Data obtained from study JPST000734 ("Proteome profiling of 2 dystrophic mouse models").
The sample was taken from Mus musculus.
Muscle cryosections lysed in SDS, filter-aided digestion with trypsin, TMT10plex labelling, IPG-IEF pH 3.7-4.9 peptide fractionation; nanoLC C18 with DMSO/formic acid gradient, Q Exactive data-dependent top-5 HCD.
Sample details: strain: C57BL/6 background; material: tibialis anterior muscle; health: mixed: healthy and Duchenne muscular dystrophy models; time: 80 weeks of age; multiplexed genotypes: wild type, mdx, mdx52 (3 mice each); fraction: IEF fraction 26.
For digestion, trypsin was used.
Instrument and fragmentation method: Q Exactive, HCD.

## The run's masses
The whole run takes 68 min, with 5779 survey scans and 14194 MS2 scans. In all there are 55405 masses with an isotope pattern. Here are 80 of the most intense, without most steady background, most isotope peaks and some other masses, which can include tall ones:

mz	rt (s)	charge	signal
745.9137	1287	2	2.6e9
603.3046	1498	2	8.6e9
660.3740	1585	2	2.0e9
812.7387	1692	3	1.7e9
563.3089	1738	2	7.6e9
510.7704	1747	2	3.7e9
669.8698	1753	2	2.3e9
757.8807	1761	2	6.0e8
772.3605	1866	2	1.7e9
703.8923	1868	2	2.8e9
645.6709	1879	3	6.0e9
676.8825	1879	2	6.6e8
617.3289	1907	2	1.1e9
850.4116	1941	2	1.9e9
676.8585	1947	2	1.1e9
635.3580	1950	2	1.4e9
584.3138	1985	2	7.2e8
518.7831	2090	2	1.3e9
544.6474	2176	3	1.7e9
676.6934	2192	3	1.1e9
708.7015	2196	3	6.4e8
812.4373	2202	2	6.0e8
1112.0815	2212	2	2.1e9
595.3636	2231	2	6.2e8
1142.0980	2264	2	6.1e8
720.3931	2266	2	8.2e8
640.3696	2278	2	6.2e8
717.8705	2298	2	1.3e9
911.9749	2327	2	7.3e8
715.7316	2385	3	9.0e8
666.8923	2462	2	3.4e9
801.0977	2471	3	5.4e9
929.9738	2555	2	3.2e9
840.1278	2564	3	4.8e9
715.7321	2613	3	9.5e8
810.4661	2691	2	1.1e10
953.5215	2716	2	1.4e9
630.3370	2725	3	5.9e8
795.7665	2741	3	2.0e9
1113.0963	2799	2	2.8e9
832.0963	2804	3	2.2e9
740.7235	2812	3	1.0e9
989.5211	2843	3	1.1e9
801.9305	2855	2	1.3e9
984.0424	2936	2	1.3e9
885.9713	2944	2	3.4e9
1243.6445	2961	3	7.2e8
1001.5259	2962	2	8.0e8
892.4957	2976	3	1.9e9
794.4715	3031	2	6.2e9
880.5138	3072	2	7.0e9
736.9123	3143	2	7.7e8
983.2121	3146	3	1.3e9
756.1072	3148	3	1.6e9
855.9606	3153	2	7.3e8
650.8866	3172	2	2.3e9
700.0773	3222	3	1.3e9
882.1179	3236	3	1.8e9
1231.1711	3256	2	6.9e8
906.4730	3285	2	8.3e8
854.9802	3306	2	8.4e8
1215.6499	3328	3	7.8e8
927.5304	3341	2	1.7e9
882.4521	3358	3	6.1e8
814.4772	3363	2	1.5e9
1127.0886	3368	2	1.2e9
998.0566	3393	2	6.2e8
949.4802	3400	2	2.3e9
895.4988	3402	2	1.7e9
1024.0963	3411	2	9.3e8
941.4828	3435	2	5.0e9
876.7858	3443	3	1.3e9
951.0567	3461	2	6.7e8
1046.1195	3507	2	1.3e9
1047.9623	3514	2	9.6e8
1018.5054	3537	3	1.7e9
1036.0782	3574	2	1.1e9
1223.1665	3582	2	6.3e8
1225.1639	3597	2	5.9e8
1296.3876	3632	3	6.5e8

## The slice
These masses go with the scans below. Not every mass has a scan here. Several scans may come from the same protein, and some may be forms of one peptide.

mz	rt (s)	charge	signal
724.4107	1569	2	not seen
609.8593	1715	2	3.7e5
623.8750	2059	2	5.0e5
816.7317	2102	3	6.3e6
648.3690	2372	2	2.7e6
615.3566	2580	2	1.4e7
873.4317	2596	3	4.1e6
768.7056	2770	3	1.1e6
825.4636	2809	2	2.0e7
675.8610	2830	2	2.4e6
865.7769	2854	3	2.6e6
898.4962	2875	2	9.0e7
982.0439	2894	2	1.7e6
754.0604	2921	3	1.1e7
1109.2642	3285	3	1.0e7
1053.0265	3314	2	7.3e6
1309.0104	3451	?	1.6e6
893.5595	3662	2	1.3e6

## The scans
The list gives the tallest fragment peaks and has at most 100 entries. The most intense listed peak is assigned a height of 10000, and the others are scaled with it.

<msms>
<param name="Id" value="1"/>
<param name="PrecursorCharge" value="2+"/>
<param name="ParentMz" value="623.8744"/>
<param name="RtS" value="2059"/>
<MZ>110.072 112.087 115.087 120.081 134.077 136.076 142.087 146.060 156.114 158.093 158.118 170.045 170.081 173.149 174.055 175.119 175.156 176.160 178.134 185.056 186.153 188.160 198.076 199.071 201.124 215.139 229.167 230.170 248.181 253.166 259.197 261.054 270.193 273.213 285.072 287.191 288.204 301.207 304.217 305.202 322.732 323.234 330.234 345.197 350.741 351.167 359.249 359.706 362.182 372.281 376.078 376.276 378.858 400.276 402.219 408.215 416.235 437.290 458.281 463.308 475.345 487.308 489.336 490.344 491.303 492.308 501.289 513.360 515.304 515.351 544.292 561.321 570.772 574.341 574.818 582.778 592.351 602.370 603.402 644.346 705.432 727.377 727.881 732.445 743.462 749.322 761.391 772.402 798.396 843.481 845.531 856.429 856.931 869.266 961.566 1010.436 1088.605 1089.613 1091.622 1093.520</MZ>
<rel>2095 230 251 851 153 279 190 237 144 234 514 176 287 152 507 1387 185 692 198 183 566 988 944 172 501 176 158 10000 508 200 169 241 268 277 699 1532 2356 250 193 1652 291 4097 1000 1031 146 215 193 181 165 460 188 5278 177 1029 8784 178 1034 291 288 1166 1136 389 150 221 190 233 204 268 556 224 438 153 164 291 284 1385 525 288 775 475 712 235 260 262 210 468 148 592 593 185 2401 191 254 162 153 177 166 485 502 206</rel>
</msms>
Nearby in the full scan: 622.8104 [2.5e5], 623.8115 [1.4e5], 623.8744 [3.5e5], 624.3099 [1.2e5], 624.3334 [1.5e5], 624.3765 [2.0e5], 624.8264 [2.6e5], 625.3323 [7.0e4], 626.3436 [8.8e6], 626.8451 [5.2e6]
Labelled peaks: 376.276 y1 | 475.345 y2 | 603.402 y3 | 732.445 y4 | 845.531 y5 | 287.191 b1 | 402.219 b2 | 515.304 b3 | 644.346 b4 | 772.402 b5 | 359.249 y1-NH3 | 259.197 a1 | 487.308 a3 | 230.170 cleaved tag
Peptide call: (+229.16)-GN(+0.98)LEQVK(+229.16), 99%
Source protein: Phosphorylase b kinase regulatory subunit beta (Phkb, Q7TSH2)

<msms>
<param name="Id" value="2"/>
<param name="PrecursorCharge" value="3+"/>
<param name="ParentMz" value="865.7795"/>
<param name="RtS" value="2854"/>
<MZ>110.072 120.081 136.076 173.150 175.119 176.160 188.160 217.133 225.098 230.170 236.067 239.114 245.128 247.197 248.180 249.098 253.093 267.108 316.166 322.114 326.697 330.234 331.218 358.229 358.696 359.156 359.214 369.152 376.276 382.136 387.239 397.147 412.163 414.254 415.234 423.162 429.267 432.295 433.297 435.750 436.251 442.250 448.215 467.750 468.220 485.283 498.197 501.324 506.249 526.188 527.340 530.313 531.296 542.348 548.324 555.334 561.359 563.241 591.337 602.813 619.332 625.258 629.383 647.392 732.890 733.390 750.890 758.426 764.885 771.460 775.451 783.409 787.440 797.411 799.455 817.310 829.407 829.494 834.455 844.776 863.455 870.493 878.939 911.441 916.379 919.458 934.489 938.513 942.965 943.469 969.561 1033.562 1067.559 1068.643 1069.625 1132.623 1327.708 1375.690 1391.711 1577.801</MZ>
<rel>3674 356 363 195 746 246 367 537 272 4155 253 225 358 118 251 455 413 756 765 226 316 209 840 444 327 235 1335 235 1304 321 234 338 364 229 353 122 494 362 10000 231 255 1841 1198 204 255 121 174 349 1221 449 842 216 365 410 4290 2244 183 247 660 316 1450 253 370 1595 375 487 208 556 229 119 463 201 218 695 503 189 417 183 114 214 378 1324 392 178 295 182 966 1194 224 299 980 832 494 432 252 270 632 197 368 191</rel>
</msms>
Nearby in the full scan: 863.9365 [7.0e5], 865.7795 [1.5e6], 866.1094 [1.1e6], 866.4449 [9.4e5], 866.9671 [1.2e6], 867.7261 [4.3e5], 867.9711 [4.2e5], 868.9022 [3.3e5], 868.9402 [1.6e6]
Labelled peaks: 376.276 y1 | 433.297 y2 | 548.324 y3 | 647.392 y4 | 775.451 y5 | 938.513 y6 | 1067.559 y7 | 602.813 y8++ | 359.214 b1 | 506.249 b2 | 619.332 b3 | 863.455 b5 | 934.489 b6 | 1033.562 b7 | 1132.623 b8 | 1391.711 b11 | 764.885 b12++ | 829.407 b13++ | 530.313 y3-H2O | 531.296 y3-NH3 | 629.383 y4-H2O | 758.426 y5-NH3 | 442.250 b2-CH4SO | 555.334 b3-CH4SO | 799.455 b5-CH4SO | 870.493 b6-CH4SO | 969.561 b7-CH4SO | 1327.708 b11-CH4SO | 331.218 a1 | 591.337 a3 | 217.133 internal-PF-CO | 225.098 internal-DH-CO | 239.114 internal-HE-CO | 245.128 internal-PF | 249.098 internal-HE-H2O | 253.093 internal-DH | 267.108 internal-HE | 316.166 internal-PFA | 359.156 internal-VGSD | 382.136 internal-DHE | 397.147 internal-GSDH | 415.234 internal-PFAV | 110.072 H immonium | 120.081 F immonium | 136.076 Y immonium | 230.170 cleaved tag
Peptide call: (+229.16)-EM(+15.99)IPFAVVGSDHEYQVN(+0.98)GK(+229.16), 99%
Source protein: Septin-9 (Septin9, Q80UG5)

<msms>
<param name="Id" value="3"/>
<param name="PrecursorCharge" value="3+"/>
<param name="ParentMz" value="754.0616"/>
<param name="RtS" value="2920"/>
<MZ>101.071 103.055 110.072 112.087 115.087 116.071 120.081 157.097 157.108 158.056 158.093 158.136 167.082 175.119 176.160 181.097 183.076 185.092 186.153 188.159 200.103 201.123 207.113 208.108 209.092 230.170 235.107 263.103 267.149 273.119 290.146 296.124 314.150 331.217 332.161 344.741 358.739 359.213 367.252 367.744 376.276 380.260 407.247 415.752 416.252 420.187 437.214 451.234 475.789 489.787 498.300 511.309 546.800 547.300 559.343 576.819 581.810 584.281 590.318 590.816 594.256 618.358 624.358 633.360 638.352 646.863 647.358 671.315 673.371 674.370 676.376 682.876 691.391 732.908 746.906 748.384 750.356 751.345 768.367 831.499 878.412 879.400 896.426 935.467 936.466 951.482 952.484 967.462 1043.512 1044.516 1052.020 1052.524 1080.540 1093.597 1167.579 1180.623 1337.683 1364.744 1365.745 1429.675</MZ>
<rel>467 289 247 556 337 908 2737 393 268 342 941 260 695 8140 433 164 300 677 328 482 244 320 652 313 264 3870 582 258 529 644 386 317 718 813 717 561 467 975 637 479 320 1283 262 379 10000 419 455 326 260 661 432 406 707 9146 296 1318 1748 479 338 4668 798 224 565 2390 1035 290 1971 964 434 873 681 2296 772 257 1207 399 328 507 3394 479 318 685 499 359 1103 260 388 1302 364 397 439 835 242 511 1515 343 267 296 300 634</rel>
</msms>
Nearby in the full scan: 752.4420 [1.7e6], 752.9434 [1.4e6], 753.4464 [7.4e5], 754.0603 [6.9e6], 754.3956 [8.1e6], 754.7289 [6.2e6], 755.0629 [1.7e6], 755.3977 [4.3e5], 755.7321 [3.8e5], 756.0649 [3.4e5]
Labelled peaks: 175.119 y1 | 290.146 y2 | 437.214 y3 | 584.281 y4 | 671.315 y5 | 768.367 y6 | 896.426 y7 | 967.462 y8 | 1080.540 y9 | 1167.579 y10 | 1429.675 y12 | 951.482 y14++ | 359.213 b1 | 358.739 b2++ | 831.499 b3 | 416.252 b3++ | 489.787 b4++ | 1093.597 b5 | 547.300 b5++ | 1180.623 b6 | 590.816 b6++ | 647.358 b7++ | 1364.744 b8 | 682.876 b8++ | 746.906 b9++ | 157.108 y1-H2O | 158.093 y1-NH3 | 273.119 y2-NH3 | 420.187 y3-NH3 | 750.356 y6-H2O | 751.345 y6-NH3 | 878.412 y7-H2O | 879.400 y7-NH3 | 407.247 b3-H2O++ | 581.810 b6-H2O++ | 638.352 b7-H2O++ | 331.217 a1 | 748.384 p-NH3+++ | 157.097 internal-PS-CO | 167.082 internal-PS-H2O | 185.092 internal-PS | 200.103 internal-AQ | 201.123 internal-SL | 207.113 internal-SF-CO | 235.107 internal-SF | 263.103 internal-DF | 314.150 internal-PSF-H2O | 332.161 internal-PSF | 594.256 internal-PSFFD | 101.071 Q immonium | 112.087 R-NH3 immonium | 120.081 F immonium | 230.170 cleaved tag | 1365.745 b8 isotope
Peptide call: (+229.16)-EK(+229.16)DFDSLAQPSFFDR, 99%
Source protein: Collagen alpha-2(VI) chain (Col6a2, Q02788)

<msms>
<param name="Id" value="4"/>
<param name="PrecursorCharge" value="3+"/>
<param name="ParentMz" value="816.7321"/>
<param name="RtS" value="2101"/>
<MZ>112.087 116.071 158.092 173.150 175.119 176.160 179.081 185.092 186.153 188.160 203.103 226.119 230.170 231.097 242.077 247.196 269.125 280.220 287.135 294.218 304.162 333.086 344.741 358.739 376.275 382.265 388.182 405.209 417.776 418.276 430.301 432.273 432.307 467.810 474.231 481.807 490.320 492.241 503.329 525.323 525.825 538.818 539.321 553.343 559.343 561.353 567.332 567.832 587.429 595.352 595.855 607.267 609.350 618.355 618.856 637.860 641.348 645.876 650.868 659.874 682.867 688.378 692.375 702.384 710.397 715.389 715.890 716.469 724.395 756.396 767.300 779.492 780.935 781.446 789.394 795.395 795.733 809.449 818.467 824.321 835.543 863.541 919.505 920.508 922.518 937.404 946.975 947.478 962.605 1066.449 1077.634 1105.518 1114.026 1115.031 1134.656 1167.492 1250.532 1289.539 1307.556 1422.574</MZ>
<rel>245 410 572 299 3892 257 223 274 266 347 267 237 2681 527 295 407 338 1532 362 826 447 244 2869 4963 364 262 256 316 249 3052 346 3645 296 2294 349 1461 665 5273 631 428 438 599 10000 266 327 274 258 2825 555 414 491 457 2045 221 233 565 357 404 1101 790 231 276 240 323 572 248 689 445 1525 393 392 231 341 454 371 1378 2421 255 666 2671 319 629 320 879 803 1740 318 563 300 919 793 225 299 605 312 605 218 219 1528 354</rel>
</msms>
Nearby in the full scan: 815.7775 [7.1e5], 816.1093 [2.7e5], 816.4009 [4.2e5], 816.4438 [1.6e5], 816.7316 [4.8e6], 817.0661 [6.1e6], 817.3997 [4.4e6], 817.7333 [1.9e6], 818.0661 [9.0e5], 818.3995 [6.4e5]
Labelled peaks: 175.119 y1 | 304.162 y2 | 405.209 y3 | 492.241 y4 | 607.267 y5 | 767.300 y6 | 824.321 y7 | 937.404 y8 | 1066.449 y9 | 1167.492 y10 | 587.429 b1 | 294.218 b1++ | 716.469 b2 | 358.739 b2++ | 863.541 b3 | 432.273 b3++ | 962.605 b4 | 481.807 b4++ | 1077.634 b5 | 539.321 b5++ | 1134.656 b6 | 567.832 b6++ | 641.348 b7++ | 756.396 b9++ | 158.092 y1-NH3 | 287.135 y2-NH3 | 388.182 y3-NH3 | 474.231 y4-H2O | 1250.532 y11-CH4SO | 1307.556 y12-CH4SO | 1422.574 y13-CH4SO | 682.867 b8-H2O++ | 835.543 a3 | 795.395 p-CH4SO+++ | 203.103 internal-TE-CO | 231.097 internal-TE | 333.086 internal-GC(+57.02)D | 112.087 R-NH3 immonium | 230.170 cleaved tag | 795.733 p-CH4SO+++ isotope
Peptide call: (+229.16)-K(+229.16)EFVDGM(+15.99)TELGC(+57.02)DSTER, 99%
Source protein: DCN1-like protein 2 (Dcun1d2, Q8BZJ7)

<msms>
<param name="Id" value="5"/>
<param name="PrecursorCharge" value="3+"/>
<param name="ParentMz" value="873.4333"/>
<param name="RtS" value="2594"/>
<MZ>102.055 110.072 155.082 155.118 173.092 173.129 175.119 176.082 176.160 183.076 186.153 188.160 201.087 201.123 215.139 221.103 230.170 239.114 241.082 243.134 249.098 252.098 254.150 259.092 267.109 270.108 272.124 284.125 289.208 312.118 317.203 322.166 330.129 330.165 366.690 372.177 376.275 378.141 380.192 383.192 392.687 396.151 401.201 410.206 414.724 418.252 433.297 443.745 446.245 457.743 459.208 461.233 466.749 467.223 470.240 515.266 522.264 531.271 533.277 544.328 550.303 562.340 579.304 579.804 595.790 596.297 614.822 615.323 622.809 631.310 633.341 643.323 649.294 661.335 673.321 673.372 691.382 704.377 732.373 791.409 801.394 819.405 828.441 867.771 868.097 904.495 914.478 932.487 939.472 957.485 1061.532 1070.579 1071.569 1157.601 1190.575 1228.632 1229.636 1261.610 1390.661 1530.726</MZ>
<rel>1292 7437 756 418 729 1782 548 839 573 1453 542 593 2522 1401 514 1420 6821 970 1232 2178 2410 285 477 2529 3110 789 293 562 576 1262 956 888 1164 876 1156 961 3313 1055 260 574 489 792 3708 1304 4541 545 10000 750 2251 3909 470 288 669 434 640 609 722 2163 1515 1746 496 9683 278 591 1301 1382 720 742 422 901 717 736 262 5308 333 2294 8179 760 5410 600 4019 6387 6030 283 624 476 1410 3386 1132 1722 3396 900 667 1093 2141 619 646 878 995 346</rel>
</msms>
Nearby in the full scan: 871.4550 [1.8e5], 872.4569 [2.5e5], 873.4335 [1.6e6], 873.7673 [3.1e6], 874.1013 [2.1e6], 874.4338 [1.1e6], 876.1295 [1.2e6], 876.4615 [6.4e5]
Labelled peaks: 376.275 y1 | 433.297 y2 | 562.340 y3 | 691.382 y4 | 828.441 y5 | 414.724 y5++ | 957.485 y6 | 1157.601 y8 | 579.304 y8++ | 1228.632 y9 | 614.822 y9++ | 317.203 b1 | 446.245 b2 | 533.277 b3 | 661.335 b4 | 732.373 b5 | 819.405 b6 | 932.487 b7 | 1061.532 b8 | 1190.575 b9 | 1261.610 b10 | 1390.661 b11 | 544.328 y3-H2O | 673.372 y4-H2O | 939.472 y6-H2O | 470.240 y6-H2O++ | 515.266 b3-H2O | 643.323 b4-H2O | 801.394 b6-H2O | 914.478 b7-H2O | 1530.726 b13-H2O | 289.208 a1 | 418.252 a2 | 633.341 a4 | 704.377 a5 | 791.409 a6 | 904.495 a7 | 173.092 internal-EA-CO | 173.129 internal-SL-CO | 183.076 internal-EA-H2O | 201.087 internal-EA | 201.123 internal-SL | 215.139 internal-LE-CO | 239.114 internal-EH-CO | 241.082 internal-EE-H2O | 243.134 internal-LE | 249.098 internal-EH-H2O | 259.092 internal-EE | 267.109 internal-EH | 272.124 internal-AEA | 312.118 internal-EEA-H2O | 330.129 internal-EEA | 330.165 internal-SLE | 372.177 internal-LEE | 378.141 internal-EHE-H2O | 380.192 internal-LEH | 396.151 internal-EHE | 401.201 internal-ASLE | 459.208 internal-SLEE | 467.223 internal-SLEH | 102.055 E immonium | 110.072 H immonium | 230.170 cleaved tag | 615.323 y9++ isotope | 1229.636 y9 isotope
Peptide call: (+229.16)-SESQASLEEAEASLEHEEGK(+229.16), 75%

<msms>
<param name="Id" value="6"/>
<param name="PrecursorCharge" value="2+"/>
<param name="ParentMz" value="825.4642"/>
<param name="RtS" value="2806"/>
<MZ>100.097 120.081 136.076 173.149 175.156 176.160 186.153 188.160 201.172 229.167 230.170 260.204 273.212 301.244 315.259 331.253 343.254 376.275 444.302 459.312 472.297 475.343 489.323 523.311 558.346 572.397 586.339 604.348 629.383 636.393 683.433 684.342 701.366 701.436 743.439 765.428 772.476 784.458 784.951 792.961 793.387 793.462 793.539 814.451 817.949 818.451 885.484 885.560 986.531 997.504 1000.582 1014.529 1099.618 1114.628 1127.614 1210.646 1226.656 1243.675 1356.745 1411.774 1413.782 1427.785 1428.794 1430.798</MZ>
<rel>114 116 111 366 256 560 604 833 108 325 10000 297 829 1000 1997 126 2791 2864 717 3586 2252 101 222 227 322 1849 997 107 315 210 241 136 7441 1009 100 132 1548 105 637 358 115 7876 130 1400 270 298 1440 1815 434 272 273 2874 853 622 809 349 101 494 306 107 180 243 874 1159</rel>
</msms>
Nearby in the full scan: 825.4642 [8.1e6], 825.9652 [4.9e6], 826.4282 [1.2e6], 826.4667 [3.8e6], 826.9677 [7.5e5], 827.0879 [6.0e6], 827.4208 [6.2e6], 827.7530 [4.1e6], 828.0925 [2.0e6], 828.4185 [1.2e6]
Labelled peaks: 376.275 y1 | 523.311 y2 | 636.393 y3 | 343.254 b1 | 472.297 b2 | 586.339 b3 | 701.366 b4 | 814.451 b5 | 885.484 b6 | 1014.529 b7 | 1127.614 b8 | 459.312 y2-CH4SO | 572.397 y3-CH4SO | 701.436 y4-CH4SO | 772.476 y5-CH4SO | 885.560 y6-CH4SO | 1000.582 y7-CH4SO | 1114.628 y8-CH4SO | 1243.675 y9-CH4SO | 684.342 b4-NH3 | 997.504 b7-NH3 | 1210.646 b9-CH4SO | 315.259 a1 | 444.302 a2 | 558.346 a3 | 986.531 a7 | 1099.618 a8 | 793.462 p-CH4SO++ | 230.170 cleaved tag
Peptide call: (+229.16)-LENDIAEIM(+15.99)K(+229.16), 99%
Source protein: CAP-Gly domain-containing linker protein 1 (Clip1, Q922J3)

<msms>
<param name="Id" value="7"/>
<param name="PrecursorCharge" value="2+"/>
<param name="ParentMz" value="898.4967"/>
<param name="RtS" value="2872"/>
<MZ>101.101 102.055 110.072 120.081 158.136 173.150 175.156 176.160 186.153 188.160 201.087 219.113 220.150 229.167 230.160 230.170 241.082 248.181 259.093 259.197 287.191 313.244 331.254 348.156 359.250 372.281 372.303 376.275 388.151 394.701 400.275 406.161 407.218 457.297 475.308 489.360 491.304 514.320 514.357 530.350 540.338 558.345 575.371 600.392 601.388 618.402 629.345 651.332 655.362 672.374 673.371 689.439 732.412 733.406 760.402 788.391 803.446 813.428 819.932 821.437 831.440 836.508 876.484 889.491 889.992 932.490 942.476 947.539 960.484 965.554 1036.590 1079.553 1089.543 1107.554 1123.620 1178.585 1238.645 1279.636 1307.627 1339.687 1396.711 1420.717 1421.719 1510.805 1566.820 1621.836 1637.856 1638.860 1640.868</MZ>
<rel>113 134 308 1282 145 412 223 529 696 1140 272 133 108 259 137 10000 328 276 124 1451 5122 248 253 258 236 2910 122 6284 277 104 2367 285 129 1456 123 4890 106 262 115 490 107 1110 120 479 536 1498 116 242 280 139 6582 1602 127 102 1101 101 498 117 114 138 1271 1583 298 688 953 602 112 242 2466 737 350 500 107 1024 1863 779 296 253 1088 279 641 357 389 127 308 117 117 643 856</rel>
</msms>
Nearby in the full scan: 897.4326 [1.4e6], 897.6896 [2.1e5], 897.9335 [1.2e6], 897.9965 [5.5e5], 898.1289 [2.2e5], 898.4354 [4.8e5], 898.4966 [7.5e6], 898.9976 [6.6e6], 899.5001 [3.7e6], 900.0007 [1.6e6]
Labelled peaks: 376.275 y1 | 489.360 y2 | 618.402 y3 | 689.439 y4 | 836.508 y5 | 965.554 y6 | 1036.590 y7 | 1123.620 y8 | 1238.645 y9 | 1339.687 y10 | 1396.711 y11 | 287.191 b1 | 400.275 b2 | 457.297 b3 | 558.345 b4 | 673.371 b5 | 760.402 b6 | 831.440 b7 | 960.484 b8 | 1107.554 b9 | 1178.585 b10 | 1307.627 b11 | 1420.717 b12 | 359.250 y1-NH3 | 600.392 y3-H2O | 947.539 y6-H2O | 540.338 b4-H2O | 655.362 b5-H2O | 813.428 b7-H2O | 942.476 b8-H2O | 1089.543 b9-H2O | 259.197 a1 | 372.281 a2 | 530.350 a4 | 732.412 a6 | 803.446 a7 | 932.490 a8 | 1079.553 a9 | 1279.636 a11 | 889.491 p-H2O++ | 201.087 internal-AE | 219.113 internal-FA | 348.156 internal-AEF | 102.055 E immonium | 120.081 F immonium | 230.170 cleaved tag | 889.992 p-H2O++ isotope | 1421.719 b12 isotope
Peptide call: (+229.16)-GIGTDSAEFAELK(+229.16), 99%
Source protein: CAP-Gly domain-containing linker protein 1 (Clip1, Q922J3)

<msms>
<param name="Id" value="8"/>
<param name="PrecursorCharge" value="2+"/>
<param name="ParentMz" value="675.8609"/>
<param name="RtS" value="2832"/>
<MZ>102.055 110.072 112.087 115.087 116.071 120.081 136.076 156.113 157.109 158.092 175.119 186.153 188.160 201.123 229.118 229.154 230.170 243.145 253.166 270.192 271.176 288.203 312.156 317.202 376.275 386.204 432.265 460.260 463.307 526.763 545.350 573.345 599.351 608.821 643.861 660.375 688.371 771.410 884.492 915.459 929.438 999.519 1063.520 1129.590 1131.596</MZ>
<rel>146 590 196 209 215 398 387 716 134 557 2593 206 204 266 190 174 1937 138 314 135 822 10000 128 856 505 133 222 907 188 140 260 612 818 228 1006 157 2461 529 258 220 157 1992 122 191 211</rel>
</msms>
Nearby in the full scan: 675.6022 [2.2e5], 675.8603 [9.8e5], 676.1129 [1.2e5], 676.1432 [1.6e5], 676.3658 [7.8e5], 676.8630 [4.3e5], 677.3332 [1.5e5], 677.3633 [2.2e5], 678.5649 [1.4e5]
Labelled peaks: 175.119 y1 | 288.203 y2 | 317.202 b1 | 460.260 b2 | 573.345 b3 | 688.371 b4 | 1063.520 b7 | 157.109 y1-H2O | 158.092 y1-NH3 | 270.192 y2-H2O | 271.176 y2-NH3 | 386.204 y3-NH3 | 599.351 y5-CH4SO | 771.410 b5-CH4SO | 884.492 b6-CH4SO | 999.519 b7-CH4SO | 432.265 a2 | 545.350 a3 | 660.375 a4 | 643.861 p-CH4SO++ | 201.123 internal-LD-CO | 229.118 internal-LD | 112.087 R-NH3 immonium | 230.170 cleaved tag
Peptide call: (+229.16)-SE(+14.02)LDM(+15.99)LDIR, 90%
Source protein: Annexin A6 (Anxa6, P14824)

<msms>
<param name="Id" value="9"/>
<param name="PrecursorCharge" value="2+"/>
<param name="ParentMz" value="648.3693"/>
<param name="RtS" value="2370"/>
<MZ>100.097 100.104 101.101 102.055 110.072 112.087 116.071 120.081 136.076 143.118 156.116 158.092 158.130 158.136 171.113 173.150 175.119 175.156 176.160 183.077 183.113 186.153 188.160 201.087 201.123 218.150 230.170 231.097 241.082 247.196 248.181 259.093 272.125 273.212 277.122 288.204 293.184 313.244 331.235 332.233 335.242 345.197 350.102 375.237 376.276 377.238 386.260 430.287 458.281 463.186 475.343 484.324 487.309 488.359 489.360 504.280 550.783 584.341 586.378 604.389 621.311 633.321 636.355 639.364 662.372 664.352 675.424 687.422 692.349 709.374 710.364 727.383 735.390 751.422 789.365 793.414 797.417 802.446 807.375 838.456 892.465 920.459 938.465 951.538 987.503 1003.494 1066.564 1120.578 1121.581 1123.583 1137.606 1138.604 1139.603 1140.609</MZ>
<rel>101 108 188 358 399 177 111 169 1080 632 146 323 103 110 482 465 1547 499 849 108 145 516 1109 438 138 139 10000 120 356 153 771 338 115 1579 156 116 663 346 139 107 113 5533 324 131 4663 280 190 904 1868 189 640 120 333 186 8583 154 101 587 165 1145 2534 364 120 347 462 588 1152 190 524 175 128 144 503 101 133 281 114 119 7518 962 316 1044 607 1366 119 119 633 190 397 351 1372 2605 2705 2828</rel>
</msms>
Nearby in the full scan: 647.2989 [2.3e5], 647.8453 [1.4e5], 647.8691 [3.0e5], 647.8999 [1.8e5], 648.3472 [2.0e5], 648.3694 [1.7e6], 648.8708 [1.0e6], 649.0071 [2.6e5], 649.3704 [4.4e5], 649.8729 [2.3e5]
Labelled peaks: 376.276 y1 | 489.360 y2 | 604.389 y3 | 675.424 y4 | 838.456 y5 | 951.538 y6 | 345.197 b1 | 458.281 b2 | 621.311 b3 | 692.349 b4 | 807.375 b5 | 920.459 b6 | 586.378 y3-H2O | 789.365 b5-H2O | 430.287 a2 | 664.352 a4 | 892.465 a6 | 639.364 p-H2O++ | 277.122 internal-LM(+31.99) | 350.102 internal-M(+31.99)AD | 463.186 internal-LM(+31.99)AD | 230.170 cleaved tag
Peptide call: (+229.16)-DLM(+31.99)ADLK(+229.16), 90%
Source protein: Annexin A6 (Anxa6, P14824)

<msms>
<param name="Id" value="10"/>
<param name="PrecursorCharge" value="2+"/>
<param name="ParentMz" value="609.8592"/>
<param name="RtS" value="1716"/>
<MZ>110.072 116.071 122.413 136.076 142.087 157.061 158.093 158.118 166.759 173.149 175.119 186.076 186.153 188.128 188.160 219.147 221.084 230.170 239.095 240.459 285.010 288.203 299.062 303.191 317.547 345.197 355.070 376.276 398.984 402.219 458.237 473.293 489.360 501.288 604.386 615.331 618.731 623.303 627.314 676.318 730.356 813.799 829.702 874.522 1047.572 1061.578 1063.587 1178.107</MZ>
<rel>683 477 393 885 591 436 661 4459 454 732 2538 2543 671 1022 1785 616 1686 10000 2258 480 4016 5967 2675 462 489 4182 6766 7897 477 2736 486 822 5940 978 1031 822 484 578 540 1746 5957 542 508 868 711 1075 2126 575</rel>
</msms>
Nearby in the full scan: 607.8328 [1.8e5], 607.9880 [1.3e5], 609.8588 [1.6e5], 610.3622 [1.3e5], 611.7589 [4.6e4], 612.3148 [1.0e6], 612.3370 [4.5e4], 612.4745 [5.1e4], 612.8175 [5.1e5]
Labelled peaks: 376.276 y1 | 489.360 y2 | 604.386 y3 | 874.522 y6 | 345.197 b1 | 402.219 b2 | 501.288 b3 | 615.331 b4 | 730.356 b5 | 473.293 a3 | 230.170 cleaved tag
Peptide call: (+229.16)-N(+0.98)GVNDIK(+229.16), 99%
Source protein: cAMP-dependent protein kinase catalytic subunit alpha (Prkaca, P05132)

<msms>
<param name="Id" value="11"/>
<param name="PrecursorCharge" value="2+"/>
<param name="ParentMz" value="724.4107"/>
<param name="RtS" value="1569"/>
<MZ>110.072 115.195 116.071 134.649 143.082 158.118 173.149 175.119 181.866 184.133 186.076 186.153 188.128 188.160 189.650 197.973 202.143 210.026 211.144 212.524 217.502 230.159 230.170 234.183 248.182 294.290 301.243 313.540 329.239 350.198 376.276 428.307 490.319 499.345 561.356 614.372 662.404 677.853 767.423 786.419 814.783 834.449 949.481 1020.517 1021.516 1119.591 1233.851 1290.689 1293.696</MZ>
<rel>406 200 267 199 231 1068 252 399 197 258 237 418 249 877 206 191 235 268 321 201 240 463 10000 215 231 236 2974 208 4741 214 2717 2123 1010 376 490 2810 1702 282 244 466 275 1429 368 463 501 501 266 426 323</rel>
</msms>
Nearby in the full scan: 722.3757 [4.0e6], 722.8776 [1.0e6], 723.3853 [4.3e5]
Labelled peaks: 376.276 y1 | 490.319 y2 | 561.356 y3 | 662.404 y4 | 834.449 y6 | 949.481 y7 | 1020.517 y8 | 1119.591 y9 | 329.239 b1 | 428.307 b2 | 499.345 b3 | 614.372 b4 | 786.419 b6 | 301.243 a1 | 230.170 cleaved tag | 1021.516 y8 isotope
Peptide call: (+229.16)-VVAN(+0.98)GDTANK(+229.16), 99%
Source protein: Methylthioribose-1-phosphate isomerase (Mri1, Q9CQT1)

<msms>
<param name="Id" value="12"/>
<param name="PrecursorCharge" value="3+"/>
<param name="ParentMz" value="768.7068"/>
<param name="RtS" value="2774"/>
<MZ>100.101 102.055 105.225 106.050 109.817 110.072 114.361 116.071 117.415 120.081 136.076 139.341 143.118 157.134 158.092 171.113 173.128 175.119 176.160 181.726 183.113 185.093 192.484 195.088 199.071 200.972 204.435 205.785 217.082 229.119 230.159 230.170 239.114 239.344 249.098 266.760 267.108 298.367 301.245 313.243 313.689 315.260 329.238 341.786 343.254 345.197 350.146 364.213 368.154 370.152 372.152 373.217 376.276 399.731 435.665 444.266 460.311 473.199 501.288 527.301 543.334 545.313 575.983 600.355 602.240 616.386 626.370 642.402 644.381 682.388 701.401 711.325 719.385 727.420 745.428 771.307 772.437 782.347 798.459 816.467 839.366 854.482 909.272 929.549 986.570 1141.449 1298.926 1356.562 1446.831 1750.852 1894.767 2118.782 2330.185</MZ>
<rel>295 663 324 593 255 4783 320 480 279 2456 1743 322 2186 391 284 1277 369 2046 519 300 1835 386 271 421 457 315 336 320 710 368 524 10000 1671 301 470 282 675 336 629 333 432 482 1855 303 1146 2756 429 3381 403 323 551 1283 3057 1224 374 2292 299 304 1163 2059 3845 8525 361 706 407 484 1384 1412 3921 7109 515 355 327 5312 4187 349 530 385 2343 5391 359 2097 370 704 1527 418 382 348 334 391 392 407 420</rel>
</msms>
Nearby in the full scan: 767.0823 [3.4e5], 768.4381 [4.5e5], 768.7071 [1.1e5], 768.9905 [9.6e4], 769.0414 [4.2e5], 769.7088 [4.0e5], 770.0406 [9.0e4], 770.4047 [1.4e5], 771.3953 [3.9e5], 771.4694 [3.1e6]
Labelled peaks: 106.050 y1 | 372.152 y3 | 473.199 y4 | 602.240 y5 | 370.152 y6++ | 345.197 b1 | 444.266 b2 | 545.313 b3 | 644.381 b4 | 745.428 b5 | 816.467 b6 | 929.549 b7 | 986.570 b8 | 217.082 y2-H2O | 1141.449 y10-CH4SO | 527.301 b3-H2O | 626.370 b4-H2O | 727.420 b5-H2O | 798.459 b6-H2O | 616.386 a4 | 143.118 internal-IG-CO | 171.113 internal-IG | 239.114 internal-TH | 249.098 internal-HE-H2O | 267.108 internal-HE | 350.146 internal-HET-H2O | 368.154 internal-HET | 102.055 E immonium | 110.072 H immonium | 120.081 F immonium | 230.170 cleaved tag
Peptide call: (+229.16)-DVTVTAIGIGDM(+15.99)FHETHES, 99%
Source protein: Collagen alpha-2(VI) chain (Col6a2, Q02788)

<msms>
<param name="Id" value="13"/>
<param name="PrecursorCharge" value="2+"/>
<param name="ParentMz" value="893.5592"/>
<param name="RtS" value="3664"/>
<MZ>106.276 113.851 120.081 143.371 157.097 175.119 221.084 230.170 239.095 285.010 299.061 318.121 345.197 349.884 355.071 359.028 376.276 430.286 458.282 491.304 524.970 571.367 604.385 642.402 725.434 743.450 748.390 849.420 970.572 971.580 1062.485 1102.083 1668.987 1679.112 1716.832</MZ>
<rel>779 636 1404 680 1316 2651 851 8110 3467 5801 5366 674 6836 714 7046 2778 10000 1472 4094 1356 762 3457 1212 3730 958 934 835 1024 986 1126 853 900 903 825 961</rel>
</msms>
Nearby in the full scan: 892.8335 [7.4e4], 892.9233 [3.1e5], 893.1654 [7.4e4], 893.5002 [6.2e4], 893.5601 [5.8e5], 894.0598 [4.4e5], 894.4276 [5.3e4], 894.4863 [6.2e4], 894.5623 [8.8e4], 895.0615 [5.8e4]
Labelled peaks: 376.276 y1 | 491.304 y2 | 604.385 y3 | 345.197 b1 | 458.282 b2 | 571.367 b3 | 642.402 b4 | 743.450 b5 | 970.572 b7 | 725.434 b5-H2O | 430.286 a2 | 230.170 cleaved tag | 971.580 b7 isotope
Peptide call: (+229.16)-DILATINVILDK(+229.16), 99%
Source protein: Adhesion G protein-coupled receptor F5 (Adgrf5, G5E8Q8)

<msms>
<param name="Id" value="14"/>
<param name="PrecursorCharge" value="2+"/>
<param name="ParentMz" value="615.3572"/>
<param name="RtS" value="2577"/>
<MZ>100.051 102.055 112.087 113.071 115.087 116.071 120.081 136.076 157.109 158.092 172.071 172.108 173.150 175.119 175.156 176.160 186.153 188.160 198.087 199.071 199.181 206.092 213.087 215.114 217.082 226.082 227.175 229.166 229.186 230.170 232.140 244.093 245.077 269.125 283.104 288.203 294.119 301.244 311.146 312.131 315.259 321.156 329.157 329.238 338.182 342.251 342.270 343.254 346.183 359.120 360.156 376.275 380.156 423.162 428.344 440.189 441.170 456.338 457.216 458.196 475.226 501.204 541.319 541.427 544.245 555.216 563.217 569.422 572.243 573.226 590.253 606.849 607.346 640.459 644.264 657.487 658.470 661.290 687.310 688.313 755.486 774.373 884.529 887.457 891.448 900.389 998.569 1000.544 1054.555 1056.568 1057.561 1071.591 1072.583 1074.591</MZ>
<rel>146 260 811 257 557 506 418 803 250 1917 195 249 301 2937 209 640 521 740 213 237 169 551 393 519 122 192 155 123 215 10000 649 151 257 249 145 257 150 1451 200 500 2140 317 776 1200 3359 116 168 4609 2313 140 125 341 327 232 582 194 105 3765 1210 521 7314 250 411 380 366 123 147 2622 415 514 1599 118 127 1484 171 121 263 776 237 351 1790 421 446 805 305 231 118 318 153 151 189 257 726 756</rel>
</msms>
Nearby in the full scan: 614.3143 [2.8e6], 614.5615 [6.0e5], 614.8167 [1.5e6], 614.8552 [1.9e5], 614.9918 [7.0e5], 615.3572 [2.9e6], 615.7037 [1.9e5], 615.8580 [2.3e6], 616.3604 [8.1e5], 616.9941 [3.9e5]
Labelled peaks: 175.119 y1 | 232.140 y2 | 346.183 y3 | 475.226 y4 | 590.253 y5 | 661.290 y6 | 774.373 y7 | 887.457 y8 | 343.254 b1 | 456.338 b2 | 569.422 b3 | 640.459 b4 | 755.486 b5 | 884.529 b6 | 998.569 b7 | 157.109 y1-H2O | 158.092 y1-NH3 | 215.114 y2-NH3 | 329.157 y3-NH3 | 457.216 y4-H2O | 458.196 y4-NH3 | 572.243 y5-H2O | 573.226 y5-NH3 | 644.264 y6-NH3 | 315.259 a1 | 428.344 a2 | 541.427 a3 | 172.071 internal-NG | 199.181 internal-LL-CO | 217.082 internal-DE-CO | 226.082 internal-EN-H2O | 227.175 internal-LL | 244.093 internal-EN | 245.077 internal-DE | 359.120 internal-DEN | 102.055 E immonium | 112.087 R-NH3 immonium | 230.170 cleaved tag
Peptide call: (+229.16)-LLLADENGR, 99%
Source protein: Electrogenic aspartate/glutamate antiporter SLC25A12, mitochondrial (Slc25a12, Q8BH59)

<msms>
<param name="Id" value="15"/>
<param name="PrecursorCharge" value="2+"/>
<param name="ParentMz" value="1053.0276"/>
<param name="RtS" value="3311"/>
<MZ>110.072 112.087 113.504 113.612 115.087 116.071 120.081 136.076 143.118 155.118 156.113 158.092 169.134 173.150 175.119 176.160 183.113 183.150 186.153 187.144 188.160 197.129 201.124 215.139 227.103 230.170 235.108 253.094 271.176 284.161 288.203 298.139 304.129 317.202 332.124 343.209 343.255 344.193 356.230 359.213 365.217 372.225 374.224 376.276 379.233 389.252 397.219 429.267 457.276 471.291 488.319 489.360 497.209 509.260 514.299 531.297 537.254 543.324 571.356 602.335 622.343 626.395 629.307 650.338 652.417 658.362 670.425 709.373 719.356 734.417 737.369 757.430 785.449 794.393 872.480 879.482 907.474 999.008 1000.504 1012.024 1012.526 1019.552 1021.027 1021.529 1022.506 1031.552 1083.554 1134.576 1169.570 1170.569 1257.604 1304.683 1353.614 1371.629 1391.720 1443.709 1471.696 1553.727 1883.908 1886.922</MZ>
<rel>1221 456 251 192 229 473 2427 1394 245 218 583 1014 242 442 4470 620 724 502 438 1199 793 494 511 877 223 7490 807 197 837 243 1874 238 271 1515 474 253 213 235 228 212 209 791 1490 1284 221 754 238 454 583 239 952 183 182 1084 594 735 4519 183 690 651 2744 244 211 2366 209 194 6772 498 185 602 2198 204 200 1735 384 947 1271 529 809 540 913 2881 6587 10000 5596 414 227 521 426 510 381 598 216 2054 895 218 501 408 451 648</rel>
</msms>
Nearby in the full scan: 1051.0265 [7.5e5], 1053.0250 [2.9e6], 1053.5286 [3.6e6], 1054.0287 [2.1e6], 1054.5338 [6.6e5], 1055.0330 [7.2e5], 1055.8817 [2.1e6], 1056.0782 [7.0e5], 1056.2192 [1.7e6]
Labelled peaks: 175.119 y1 | 288.203 y2 | 389.252 y3 | 488.319 y4 | 734.417 y6 | 1083.554 y9 | 317.202 b1 | 374.224 b2 | 537.254 b3 | 650.338 b4 | 737.369 b5 | 794.393 b6 | 907.474 b7 | 1022.506 b8 | 1169.570 b9 | 1371.629 b11 | 158.092 y1-NH3 | 271.176 y2-NH3 | 372.225 y3-NH3 | 471.291 y4-NH3 | 571.356 y5-CH4SO | 670.425 y6-CH4SO | 785.449 y7-CH4SO | 872.480 y8-CH4SO | 1019.552 y9-CH4SO | 1134.576 y10-CH4SO | 1304.683 y12-CH4SO | 1391.720 y13-CH4SO | 719.356 b5-H2O | 1353.614 b11-H2O | 1553.727 b13-CH4SO | 509.260 a3 | 622.343 a4 | 709.373 a5 | 879.482 a7 | 1021.027 p-CH4SO++ | 112.087 R-NH3 immonium | 120.081 F immonium | 230.170 cleaved tag | 1021.529 p-CH4SO++ isotope | 1170.569 b9 isotope
Peptide call: (+229.16)-SGM(+31.99)ISGLDFSDVM(+15.99)VTIR, 90%
Source protein: Electrogenic aspartate/glutamate antiporter SLC25A12, mitochondrial (Slc25a12, Q8BH59)

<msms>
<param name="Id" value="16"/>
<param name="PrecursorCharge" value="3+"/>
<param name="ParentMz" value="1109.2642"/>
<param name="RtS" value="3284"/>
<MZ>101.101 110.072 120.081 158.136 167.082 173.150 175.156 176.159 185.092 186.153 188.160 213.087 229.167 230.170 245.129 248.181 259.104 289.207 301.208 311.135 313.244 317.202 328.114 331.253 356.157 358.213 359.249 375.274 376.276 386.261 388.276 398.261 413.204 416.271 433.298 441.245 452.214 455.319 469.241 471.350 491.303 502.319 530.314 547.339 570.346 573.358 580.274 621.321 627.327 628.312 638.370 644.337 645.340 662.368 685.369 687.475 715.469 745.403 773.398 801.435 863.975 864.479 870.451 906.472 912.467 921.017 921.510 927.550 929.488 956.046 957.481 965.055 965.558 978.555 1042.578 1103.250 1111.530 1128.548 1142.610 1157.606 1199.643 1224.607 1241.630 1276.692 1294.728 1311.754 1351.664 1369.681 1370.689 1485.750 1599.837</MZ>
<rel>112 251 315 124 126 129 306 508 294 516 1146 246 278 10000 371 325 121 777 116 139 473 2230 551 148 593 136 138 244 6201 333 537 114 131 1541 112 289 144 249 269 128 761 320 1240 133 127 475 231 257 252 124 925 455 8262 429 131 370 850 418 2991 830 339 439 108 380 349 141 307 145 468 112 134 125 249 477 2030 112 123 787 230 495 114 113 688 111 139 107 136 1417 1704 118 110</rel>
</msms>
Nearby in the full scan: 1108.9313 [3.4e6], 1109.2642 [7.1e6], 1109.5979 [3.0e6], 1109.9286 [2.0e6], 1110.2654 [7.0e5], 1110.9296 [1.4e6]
Labelled peaks: 376.276 y1 | 491.303 y2 | 638.370 y3 | 801.435 y4 | 929.488 y5 | 1042.578 y6 | 1157.606 y7 | 1369.681 y9 | 863.975 y10++ | 1276.692 y18++ | 317.202 b1 | 416.271 b2 | 530.314 b3 | 645.340 b4 | 773.398 b5 | 870.451 b6 | 957.481 b7 | 1128.548 b9 | 1241.630 b10 | 1485.750 b12 | 978.555 b14++ | 359.249 y1-NH3 | 912.467 y5-NH3 | 1351.664 y9-H2O | 398.261 b2-H2O | 627.327 b4-H2O | 628.312 b4-NH3 | 1111.530 b9-NH3 | 1224.607 b10-NH3 | 289.207 a1 | 388.276 a2 | 502.319 a3 | 745.403 a5 | 1103.250 p-NH3+++ | 167.082 internal-PS-H2O | 185.092 internal-PS | 213.087 internal-PD | 245.129 internal-PF | 259.104 internal-SGN | 328.114 internal-PDD | 356.157 internal-PSGN | 358.213 internal-LPF | 455.319 internal-K(+229.16)P | 469.241 internal-PSGNL | 471.350 internal-LK(+229.16) | 570.346 internal-K(+229.16)PD | 685.369 internal-K(+229.16)PDD | 715.469 internal-PFLK(+229.16) | 927.550 internal-PFLK(+229.16)PD | 120.081 F immonium | 230.170 cleaved tag | 864.479 y10++ isotope | 1370.689 y9 isotope
Peptide call: (+229.16)-SVNDQPSGNLPFLK(+229.16)PDDIQYFDK(+229.16) selected as M+1, 90%
Source protein: Splicing factor 3B subunit 1 (Sf3b1, Q99NB9)

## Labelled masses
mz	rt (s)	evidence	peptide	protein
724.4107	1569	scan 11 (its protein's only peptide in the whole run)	(+229.16)-VVAN(+0.98)GDTANK(+229.16)	Mri1 (rests on one peptide)
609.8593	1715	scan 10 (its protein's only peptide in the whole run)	(+229.16)-N(+0.98)GVNDIK(+229.16)	Prkaca (rests on one peptide)
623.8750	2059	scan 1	(+229.16)-GN(+0.98)LEQVK(+229.16)	Phkb
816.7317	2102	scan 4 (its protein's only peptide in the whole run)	(+229.16)-K(+229.16)EFVDGM(+15.99)TELGC(+57.02)DSTER	Dcun1d2 (rests on one peptide)
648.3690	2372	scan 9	(+229.16)-DLM(+31.99)ADLK(+229.16)	Anxa6
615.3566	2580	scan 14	(+229.16)-LLLADENGR	Slc25a12
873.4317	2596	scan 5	(+229.16)-SESQASLEEAEASLEHEEGK(+229.16) (uncertain)	-
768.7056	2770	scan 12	(+229.16)-DVTVTAIGIGDM(+15.99)FHETHES	Col6a2
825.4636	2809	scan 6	(+229.16)-LENDIAEIM(+15.99)K(+229.16)	Clip1
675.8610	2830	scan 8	(+229.16)-SE(+14.02)LDM(+15.99)LDIR	Anxa6
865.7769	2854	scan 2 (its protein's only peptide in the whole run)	(+229.16)-EM(+15.99)IPFAVVGSDHEYQVN(+0.98)GK(+229.16)	Septin9 (rests on one peptide)
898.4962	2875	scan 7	(+229.16)-GIGTDSAEFAELK(+229.16)	Clip1
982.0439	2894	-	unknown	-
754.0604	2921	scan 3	(+229.16)-EK(+229.16)DFDSLAQPSFFDR	Col6a2
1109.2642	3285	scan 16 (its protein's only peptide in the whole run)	(+229.16)-SVNDQPSGNLPFLK(+229.16)PDDIQYFDK(+229.16) selected as M+1	Sf3b1 (rests on one peptide)
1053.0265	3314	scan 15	(+229.16)-SGM(+31.99)ISGLDFSDVM(+15.99)VTIR	Slc25a12
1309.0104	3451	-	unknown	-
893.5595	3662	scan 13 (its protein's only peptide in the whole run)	(+229.16)-DILATINVILDK(+229.16)	Adgrf5 (rests on one peptide)

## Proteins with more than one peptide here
- Scans 3 and 12: 2 peptides of Collagen alpha-2(VI) chain (Col6a2, Q02788). These scans cover residues 766-784 and 1014-1028 of its 1034 residues.
- Scans 6 and 7: 2 peptides of CAP-Gly domain-containing linker protein 1 (Clip1, Q922J3). These scans cover residues 601-613 and 879-888 of its 1391 residues.
- Scans 8 and 9: 2 peptides of Annexin A6 (Anxa6, P14824). These scans cover residues 282-290 and 412-418 of its 673 residues.
- Scans 14 and 15: 2 peptides of Electrogenic aspartate/glutamate antiporter SLC25A12, mitochondrial (Slc25a12, Q8BH59). These scans cover residues 174-190 and 507-515 of its 677 residues.